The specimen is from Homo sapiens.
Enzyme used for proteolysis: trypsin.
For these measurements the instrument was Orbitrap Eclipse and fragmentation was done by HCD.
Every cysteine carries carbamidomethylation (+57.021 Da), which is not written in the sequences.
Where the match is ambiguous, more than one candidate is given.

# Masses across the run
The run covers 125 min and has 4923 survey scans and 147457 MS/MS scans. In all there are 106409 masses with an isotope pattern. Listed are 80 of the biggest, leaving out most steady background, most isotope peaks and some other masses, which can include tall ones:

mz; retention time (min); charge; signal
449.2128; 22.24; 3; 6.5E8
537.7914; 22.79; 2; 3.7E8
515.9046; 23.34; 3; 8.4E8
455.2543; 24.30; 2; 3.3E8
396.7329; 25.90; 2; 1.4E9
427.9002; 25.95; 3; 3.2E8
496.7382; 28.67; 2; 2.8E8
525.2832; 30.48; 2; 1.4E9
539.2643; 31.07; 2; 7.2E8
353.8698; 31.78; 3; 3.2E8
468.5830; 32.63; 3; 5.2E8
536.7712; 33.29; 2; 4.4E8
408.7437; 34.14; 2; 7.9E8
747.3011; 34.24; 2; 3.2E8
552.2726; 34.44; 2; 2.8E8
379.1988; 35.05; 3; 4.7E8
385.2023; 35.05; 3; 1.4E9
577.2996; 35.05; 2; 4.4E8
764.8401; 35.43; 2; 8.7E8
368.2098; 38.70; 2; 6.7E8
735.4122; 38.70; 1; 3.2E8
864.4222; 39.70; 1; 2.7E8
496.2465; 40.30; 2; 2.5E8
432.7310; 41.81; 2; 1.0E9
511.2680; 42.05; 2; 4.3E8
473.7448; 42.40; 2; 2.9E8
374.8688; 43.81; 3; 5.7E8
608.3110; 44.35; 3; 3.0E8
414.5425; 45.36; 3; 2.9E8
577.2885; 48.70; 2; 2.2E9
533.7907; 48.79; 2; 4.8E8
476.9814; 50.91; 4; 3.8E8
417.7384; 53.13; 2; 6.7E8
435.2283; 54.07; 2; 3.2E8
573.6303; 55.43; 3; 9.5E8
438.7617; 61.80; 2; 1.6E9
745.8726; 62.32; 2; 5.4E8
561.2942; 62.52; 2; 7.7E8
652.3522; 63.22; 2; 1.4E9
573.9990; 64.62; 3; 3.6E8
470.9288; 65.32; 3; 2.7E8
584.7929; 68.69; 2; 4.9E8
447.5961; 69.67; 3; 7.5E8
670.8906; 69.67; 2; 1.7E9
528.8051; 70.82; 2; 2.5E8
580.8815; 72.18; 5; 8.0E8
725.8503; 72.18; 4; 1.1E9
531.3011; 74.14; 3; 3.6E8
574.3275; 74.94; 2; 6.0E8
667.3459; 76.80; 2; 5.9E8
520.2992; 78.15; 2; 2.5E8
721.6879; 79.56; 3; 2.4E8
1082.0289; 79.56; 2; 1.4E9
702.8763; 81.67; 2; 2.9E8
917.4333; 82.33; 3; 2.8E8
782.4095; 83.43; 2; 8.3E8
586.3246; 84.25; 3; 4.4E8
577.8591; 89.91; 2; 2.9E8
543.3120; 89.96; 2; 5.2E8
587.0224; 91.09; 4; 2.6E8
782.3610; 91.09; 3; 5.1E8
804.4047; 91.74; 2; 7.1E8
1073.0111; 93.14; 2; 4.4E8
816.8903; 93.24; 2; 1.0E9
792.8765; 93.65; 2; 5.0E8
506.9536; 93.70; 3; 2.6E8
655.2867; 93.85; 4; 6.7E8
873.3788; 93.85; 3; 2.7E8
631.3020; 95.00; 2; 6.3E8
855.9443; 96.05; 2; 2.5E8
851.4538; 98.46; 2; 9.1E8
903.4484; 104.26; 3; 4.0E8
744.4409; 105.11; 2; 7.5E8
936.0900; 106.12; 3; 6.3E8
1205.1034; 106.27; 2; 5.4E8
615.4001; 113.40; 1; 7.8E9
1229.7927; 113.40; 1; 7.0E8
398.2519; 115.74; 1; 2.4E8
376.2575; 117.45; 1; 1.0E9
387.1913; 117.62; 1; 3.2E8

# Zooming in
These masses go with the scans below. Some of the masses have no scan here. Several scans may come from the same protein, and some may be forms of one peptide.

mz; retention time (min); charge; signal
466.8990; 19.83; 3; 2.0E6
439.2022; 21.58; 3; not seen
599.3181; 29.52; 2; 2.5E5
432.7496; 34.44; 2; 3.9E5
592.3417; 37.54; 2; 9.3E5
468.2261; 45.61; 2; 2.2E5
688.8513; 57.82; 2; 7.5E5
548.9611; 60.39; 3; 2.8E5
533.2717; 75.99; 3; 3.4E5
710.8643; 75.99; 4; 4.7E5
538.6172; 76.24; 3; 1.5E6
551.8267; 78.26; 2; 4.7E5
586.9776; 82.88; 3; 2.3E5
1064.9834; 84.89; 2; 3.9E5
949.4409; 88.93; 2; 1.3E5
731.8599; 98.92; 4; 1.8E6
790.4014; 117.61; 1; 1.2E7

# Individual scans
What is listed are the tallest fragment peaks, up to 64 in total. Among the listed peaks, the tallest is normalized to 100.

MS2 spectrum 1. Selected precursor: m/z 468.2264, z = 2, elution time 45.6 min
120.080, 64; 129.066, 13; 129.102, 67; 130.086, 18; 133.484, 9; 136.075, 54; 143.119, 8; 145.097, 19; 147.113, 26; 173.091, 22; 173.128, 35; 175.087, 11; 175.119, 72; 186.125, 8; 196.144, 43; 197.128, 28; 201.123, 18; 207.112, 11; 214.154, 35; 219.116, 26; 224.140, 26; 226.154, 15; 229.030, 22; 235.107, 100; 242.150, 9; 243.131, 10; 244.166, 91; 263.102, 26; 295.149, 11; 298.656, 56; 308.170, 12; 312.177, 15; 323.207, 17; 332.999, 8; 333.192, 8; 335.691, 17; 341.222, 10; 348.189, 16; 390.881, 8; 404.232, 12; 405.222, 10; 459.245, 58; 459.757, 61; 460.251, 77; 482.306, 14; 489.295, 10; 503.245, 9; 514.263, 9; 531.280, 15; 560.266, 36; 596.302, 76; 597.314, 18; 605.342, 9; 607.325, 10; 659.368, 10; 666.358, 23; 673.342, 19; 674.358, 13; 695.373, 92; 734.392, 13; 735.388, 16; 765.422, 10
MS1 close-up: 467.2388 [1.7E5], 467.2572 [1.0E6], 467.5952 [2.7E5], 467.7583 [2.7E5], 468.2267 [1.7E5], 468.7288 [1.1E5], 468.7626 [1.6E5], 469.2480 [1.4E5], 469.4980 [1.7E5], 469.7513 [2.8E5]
Best hit: DFLGSGDPK, almost certain, 99%
Marked peaks:
147.113,y1
244.166,y2
503.245,y5
560.266,y6
263.102,b2
129.102,y1-H2O
130.086,y1-NH3
226.154,y2-H2O
235.107,a2
348.189,a3
120.080,imm F

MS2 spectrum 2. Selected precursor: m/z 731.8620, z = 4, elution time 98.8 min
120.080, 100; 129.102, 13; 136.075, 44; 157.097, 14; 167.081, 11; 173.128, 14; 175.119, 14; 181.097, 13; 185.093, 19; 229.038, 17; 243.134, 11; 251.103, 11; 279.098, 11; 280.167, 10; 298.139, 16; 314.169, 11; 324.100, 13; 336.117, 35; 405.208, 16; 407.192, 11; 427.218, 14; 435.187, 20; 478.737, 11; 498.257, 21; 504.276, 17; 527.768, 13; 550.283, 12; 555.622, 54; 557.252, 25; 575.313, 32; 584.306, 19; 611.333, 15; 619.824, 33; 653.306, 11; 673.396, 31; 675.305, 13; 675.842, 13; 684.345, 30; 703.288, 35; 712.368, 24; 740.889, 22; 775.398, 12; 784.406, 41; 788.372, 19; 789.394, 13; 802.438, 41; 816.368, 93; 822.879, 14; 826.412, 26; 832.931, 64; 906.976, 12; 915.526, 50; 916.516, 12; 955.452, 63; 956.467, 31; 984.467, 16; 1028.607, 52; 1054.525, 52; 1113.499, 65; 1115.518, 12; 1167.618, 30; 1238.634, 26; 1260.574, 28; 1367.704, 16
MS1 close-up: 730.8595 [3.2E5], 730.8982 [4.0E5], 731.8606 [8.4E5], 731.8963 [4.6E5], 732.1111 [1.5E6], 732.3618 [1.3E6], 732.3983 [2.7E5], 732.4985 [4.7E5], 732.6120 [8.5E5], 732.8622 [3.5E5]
Best hit: YCLEHLPAEFPSLEALVENHAVTER, almost certain, 99%
Marked peaks:
175.119,y1
405.208,y3
504.276,y4
575.313,y5
712.368,y6
826.412,y7
955.452,y8
1054.525,y9
527.768,y9++
1167.618,y10
584.306,y10++
1238.634,y11
619.824,y11++
684.345,y12++
740.889,y13++
784.406,y14++
832.931,y15++
555.622,y15+++
324.100,b2
703.288,b5
816.368,b6
984.467,b8
1113.499,b9
557.252,b9++
1260.574,b10
675.842,y12-NH3++
775.398,y14-H2O++
788.372,a6
956.467,a8
157.097,internal-PS-CO
167.081,internal-PS-H2O
185.093,internal-PS
243.134,internal-LE
298.139,internal-PAE
314.169,internal-LEA
427.218,internal-PSLE
498.257,internal-PSLEA
611.333,internal-PSLEAL
120.080,imm F
136.075,imm Y
Probably co-isolated: DYGVLLEGSGLALR, 2+, precursor 731.90. Ions: b2 279.098, b3 336.117, b4 435.187, y7 673.396, y8 802.438, y9 915.526, y10 1028.607

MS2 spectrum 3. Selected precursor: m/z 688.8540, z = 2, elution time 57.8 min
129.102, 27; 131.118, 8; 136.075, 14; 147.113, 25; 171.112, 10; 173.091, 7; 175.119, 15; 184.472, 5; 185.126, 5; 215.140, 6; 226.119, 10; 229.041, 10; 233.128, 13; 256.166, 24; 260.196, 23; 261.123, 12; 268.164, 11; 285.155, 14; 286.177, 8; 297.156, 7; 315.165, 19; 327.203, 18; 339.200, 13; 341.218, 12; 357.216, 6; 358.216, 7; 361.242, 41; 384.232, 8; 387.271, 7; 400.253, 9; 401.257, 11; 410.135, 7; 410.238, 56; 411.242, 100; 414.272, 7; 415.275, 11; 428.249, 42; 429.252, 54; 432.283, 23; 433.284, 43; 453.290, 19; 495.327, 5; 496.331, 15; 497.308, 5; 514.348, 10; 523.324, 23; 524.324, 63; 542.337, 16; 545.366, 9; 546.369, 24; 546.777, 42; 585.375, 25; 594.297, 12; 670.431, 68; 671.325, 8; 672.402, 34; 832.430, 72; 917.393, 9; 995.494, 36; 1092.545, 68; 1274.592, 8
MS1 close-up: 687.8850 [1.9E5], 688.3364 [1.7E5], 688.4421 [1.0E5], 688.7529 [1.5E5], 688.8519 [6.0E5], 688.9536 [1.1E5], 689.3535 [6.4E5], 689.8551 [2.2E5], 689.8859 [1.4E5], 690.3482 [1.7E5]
Best hit: LGNPYCSPTLVR, almost certain, 99%
Marked peaks:
175.119,y1
387.271,y3
585.375,y5
672.402,y6
832.430,y7
995.494,y8
1092.545,y9
546.777,y9++
171.112,b2
285.155,b3
136.075,imm Y

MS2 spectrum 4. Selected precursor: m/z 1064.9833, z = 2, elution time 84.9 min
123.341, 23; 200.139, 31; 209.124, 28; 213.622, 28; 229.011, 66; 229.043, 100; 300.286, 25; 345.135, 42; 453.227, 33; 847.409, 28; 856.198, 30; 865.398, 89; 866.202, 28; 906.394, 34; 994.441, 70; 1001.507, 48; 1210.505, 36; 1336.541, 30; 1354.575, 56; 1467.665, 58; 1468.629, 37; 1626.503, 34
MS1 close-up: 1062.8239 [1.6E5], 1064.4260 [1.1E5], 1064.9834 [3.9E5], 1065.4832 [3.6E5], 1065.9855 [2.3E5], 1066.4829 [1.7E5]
Best hit: GPGGHSCLVESEGSLTENIW, highly likely, 90%
Marked peaks:
865.398,b9
994.441,b10
1210.505,b12
1354.575,b14
1467.665,b15
906.394,b18++
1336.541,b14-H2O

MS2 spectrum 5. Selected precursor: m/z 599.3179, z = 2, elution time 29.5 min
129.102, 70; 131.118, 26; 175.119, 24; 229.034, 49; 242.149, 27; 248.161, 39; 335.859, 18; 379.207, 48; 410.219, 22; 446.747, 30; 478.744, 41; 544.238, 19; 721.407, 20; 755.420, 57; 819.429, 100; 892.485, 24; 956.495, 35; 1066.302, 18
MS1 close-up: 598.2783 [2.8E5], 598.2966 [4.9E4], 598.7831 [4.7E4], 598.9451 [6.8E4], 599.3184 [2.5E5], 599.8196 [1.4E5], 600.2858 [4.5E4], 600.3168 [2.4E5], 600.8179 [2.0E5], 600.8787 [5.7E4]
Best hit: none found

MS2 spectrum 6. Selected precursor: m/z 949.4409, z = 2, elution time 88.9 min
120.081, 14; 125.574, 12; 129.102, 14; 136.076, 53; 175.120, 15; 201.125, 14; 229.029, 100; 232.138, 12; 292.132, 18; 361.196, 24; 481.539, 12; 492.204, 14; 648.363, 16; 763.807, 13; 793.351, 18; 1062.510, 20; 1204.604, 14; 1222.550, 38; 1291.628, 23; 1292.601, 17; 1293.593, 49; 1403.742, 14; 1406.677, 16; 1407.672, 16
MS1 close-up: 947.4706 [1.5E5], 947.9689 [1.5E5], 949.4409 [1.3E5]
Best hit: EAYQIACLGVTDTDWR, highly likely, 90%
Marked peaks:
175.120,y1
361.196,y2
793.351,y6
1062.510,y9
1222.550,y10
1293.593,y11
1406.677,y12
492.204,b4
201.125,internal-VT
292.132,internal-YQ
136.076,imm Y
1407.672,y12 isotope

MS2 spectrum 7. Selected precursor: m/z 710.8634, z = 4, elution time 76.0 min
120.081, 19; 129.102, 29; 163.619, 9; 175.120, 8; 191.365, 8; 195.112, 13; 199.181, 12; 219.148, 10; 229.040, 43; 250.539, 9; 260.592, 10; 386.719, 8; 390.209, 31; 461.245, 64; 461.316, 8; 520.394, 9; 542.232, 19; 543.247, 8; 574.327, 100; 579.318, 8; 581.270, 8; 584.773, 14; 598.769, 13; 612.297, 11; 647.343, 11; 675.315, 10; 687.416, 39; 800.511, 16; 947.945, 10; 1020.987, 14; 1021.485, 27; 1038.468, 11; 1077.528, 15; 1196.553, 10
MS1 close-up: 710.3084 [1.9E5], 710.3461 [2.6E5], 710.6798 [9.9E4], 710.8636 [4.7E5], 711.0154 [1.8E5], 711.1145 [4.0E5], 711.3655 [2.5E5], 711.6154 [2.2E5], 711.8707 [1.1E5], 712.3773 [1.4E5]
Best hit: DKAEHCINDIAFKPDGTQLILAAGSR, highly likely, 90%
Marked peaks:
175.120,y1
390.209,y4
461.245,y5
574.327,y6
687.416,y7
800.511,y8
581.270,b5
542.232,b9++
1196.553,b10
598.769,b10++
1020.987,b18++
1077.528,b19++
947.945,b17-H2O++
120.081,imm F
1021.485,b18++ isotope

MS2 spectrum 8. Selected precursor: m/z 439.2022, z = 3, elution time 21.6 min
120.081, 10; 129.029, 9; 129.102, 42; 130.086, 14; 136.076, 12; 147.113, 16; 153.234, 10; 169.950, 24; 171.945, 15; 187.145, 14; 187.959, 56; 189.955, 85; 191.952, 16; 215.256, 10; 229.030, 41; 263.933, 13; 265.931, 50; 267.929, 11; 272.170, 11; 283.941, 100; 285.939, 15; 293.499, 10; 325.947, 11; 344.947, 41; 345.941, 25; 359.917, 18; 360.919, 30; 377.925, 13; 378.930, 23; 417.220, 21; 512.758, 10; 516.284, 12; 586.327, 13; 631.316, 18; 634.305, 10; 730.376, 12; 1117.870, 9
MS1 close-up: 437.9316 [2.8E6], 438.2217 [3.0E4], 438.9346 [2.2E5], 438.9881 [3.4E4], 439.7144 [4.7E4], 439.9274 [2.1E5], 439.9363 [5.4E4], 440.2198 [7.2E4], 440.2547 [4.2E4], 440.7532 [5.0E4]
Best hit: no peptide assigned

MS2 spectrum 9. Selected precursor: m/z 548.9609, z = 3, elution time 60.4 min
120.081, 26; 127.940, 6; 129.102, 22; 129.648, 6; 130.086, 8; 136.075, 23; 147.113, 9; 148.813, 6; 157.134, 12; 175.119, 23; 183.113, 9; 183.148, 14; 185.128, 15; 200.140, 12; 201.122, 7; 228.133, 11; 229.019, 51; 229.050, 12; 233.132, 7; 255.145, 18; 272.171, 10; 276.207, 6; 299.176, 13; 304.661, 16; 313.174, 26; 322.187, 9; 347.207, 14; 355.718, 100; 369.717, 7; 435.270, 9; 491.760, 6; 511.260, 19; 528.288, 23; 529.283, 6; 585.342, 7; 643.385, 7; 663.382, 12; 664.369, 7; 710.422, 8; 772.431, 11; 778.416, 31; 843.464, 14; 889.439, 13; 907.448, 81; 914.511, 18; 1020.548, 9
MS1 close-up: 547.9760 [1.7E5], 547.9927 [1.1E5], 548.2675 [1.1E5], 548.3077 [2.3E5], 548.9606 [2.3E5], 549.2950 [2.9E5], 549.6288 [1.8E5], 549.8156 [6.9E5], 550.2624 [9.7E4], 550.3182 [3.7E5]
Best hit: RKENPIEDDLIFR, almost certain, 99%
Marked peaks:
175.119,y1
322.187,y2
435.270,y3
663.382,y5
778.416,y6
907.448,y7
528.288,b4
313.174,b5++
369.717,b6++
889.439,y7-H2O
511.260,b4-NH3
304.661,b5-NH3++
120.081,imm F

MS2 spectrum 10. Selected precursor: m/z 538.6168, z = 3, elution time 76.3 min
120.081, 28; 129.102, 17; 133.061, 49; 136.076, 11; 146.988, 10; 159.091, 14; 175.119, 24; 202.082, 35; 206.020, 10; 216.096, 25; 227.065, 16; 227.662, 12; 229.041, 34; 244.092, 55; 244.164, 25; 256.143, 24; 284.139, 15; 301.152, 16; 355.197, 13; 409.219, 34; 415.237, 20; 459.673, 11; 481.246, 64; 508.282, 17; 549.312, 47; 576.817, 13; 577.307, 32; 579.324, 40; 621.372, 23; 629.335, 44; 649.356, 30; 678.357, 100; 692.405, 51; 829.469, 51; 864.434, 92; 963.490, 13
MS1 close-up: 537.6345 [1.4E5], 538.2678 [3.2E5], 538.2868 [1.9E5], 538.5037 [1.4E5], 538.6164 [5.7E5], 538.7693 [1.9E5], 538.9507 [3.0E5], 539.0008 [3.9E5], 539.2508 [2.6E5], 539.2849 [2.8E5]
Best hit: DQLSQNVHALVSFR, almost certain, 99%
Marked peaks:
175.119,y1
409.219,y3
508.282,y4
621.372,y5
692.405,y6
829.469,y7
415.237,y7++
629.335,y11++
244.092,b2
576.817,y10-H2O++
577.307,y10-NH3++
227.065,b2-NH3
216.096,a2
120.081,imm F

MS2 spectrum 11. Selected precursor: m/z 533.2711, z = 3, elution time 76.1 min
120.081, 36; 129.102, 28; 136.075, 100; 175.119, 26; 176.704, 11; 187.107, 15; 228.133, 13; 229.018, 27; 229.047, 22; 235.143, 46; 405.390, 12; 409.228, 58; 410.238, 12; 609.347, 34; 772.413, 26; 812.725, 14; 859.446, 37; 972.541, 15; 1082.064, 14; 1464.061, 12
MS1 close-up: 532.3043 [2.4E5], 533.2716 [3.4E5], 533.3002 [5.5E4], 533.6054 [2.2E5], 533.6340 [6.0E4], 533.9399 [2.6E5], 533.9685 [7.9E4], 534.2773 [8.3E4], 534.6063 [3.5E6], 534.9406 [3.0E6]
Best hit: YVFTDISYSIPHR, almost certain, 99%
Marked peaks:
175.119,y1
409.228,y3
609.347,y5
772.413,y6
859.446,y7
972.541,y8
235.143,a2
120.081,imm F
136.075,imm Y

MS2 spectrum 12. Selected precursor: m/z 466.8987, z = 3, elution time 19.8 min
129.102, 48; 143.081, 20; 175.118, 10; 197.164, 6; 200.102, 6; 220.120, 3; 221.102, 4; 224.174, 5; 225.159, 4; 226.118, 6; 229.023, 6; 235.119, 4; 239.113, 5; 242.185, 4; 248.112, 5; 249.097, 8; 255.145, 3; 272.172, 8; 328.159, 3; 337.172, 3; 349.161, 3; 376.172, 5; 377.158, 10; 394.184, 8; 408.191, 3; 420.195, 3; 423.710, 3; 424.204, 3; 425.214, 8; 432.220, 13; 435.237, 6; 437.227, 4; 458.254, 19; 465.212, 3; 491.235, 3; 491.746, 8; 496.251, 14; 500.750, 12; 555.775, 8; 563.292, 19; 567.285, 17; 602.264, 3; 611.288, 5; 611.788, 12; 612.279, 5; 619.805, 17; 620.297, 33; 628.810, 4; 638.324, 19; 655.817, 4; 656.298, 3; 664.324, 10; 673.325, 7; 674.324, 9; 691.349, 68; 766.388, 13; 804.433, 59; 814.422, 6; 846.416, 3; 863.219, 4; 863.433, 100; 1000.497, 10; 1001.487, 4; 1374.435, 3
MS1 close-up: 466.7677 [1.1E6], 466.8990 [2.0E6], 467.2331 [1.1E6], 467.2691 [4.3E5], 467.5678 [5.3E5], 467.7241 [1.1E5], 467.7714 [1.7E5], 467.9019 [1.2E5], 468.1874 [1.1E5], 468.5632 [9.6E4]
Best hit: AQQACIEAKHDK, more likely than not, 75%; alternatively AQQAPPQDSSNKK, less likely, 5%
The evidence is split between these peptides.
Marked peaks (top candidate):
664.324,y11++
200.102,b2
328.159,b3
1000.497,b9
500.750,b9++
129.102,y1-H2O
255.145,y4-H2O++
655.817,y11-NH3++
491.746,b9-H2O++
Probably co-isolated: KLQQYPR, 2+, precursor 466.77. Ions: y1 175.118, b2 242.185, y2 272.172, y3 435.237, y4 563.292, y5 691.349, y6 804.433

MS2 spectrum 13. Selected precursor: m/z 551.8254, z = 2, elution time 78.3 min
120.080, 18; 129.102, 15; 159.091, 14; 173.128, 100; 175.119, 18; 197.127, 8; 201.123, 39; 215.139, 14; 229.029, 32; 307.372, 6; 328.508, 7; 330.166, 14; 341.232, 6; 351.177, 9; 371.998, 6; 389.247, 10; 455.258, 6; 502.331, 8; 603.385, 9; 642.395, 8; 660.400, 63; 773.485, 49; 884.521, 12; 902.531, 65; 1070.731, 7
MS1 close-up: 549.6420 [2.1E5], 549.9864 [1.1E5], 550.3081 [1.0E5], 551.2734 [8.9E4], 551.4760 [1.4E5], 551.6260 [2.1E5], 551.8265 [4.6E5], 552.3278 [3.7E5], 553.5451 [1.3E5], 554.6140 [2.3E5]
Best hit: SIELGTLTIR, almost certain, 99%
Marked peaks:
175.119,y1
389.247,y3
502.331,y4
603.385,y5
660.400,y6
773.485,y7
902.531,y8
201.123,b2
330.166,b3
642.395,y6-H2O
884.521,y8-H2O
173.128,a2
197.127,internal-TL-H2O
215.139,internal-TL

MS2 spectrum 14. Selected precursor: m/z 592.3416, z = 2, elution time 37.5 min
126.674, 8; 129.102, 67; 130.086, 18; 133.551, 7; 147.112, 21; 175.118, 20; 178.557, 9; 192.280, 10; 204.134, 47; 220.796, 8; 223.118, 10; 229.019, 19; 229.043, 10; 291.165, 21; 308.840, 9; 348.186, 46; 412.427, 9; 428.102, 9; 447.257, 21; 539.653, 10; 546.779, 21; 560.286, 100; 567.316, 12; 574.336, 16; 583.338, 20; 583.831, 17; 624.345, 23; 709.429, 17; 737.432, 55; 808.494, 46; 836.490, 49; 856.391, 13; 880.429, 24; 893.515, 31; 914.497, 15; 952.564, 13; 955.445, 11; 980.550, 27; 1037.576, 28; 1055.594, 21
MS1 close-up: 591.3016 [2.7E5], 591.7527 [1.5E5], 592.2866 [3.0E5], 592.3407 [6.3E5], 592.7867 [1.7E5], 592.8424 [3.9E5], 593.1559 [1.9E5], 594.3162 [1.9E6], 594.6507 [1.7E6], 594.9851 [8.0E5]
Best hit: RLPAEGLVGSGK, almost certain, 99%
Marked peaks:
147.112,y1
204.134,y2
291.165,y3
348.186,y4
447.257,y5
914.497,y10
567.316,b5
624.345,b6
737.432,b7
836.490,b8
893.515,b9
980.550,b10
1037.576,b11
129.102,y1-H2O
130.086,y1-NH3
709.429,a7
583.338,prec-H2O++
583.831,prec-NH3++

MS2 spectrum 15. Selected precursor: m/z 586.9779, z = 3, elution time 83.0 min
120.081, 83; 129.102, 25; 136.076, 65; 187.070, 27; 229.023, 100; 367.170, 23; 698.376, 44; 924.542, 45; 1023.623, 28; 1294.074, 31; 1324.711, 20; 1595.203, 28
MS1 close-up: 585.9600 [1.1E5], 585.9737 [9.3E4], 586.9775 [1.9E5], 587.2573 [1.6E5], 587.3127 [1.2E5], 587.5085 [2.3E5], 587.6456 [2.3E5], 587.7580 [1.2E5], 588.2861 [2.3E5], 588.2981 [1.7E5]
Best hit: IYSGEGEVLLMAHALR, about even, 60%
Marked peaks:
698.376,y6
924.542,y8
1023.623,y9
136.076,imm Y

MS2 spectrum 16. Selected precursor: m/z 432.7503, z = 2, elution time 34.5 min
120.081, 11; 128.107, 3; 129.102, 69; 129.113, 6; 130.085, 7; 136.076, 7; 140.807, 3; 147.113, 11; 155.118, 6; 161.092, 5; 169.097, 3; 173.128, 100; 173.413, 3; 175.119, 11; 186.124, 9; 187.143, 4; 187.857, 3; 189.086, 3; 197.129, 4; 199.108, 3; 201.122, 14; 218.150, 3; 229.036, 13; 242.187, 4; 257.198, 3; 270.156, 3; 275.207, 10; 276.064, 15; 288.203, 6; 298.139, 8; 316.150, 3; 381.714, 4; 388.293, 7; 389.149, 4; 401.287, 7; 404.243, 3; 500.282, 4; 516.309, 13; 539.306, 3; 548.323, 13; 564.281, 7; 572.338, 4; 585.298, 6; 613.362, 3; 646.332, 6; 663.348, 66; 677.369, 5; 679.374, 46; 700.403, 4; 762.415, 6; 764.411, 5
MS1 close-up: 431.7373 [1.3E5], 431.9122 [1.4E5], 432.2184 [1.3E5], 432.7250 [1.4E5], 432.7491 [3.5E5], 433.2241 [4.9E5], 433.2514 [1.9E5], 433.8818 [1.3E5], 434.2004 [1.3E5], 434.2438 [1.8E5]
Best hit: GKYDLLR, highly likely, 95%
Marked peaks:
175.119,y1
288.203,y2
401.287,y3
516.309,y4
679.374,y5
404.243,y6++
186.124,b2
169.097,b2-NH3
129.113,imm R
136.076,imm Y

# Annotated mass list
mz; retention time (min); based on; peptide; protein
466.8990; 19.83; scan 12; AQQACIEAKHDK (uncertain); STUB1, if the peptide is right
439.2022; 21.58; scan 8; unknown; -
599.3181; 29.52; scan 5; unknown; -
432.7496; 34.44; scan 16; GKYDLLR; MRPS22
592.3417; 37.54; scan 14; RLPAEGLVGSGK; SH2D5
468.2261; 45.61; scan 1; DFLGSGDPK; IFT122
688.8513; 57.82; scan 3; LGNPYCSPTLVR; SH2D5
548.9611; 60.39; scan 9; RKENPIEDDLIFR; TRIM2
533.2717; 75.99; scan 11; YVFTDISYSIPHR; MRPS22
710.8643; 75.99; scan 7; DKAEHCINDIAFKPDGTQLILAAGSR; IFT122
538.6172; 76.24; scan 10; DQLSQNVHALVSFR; SH2D5
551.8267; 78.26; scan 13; SIELGTLTIR; IFT122
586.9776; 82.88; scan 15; IYSGEGEVLLMAHALR (uncertain); SH2D5, if the peptide is right
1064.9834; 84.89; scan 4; GPGGHSCLVESEGSLTENIW; SH2D5
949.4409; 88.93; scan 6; EAYQIACLGVTDTDWR; IFT122
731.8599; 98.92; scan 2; YCLEHLPAEFPSLEALVENHAVTER; SH2D5
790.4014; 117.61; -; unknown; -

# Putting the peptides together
- Scans 1, 6, 7 and 13: 4 peptides of Intraflagellar transport protein 122 homolog (IFT122, Q9HBG6). These scans cover residues 9-34, 632-647, 737-745 and 1034-1043 of its 1241 residues.
- Scans 2, 3, 4, 10 and 14: 5 peptides of SH2 domain-containing protein 5 (SH2D5, Q6ZV89). These scans cover residues 186-211, 225-236, 277-296 and 353-377 of its 423 residues. Scan 15 may belong here too.
- Scans 11 and 16: 2 peptides of Small ribosomal subunit protein mS22 (MRPS22, P82650). These scans cover residues 156-168 and 257-263 of its 360 residues.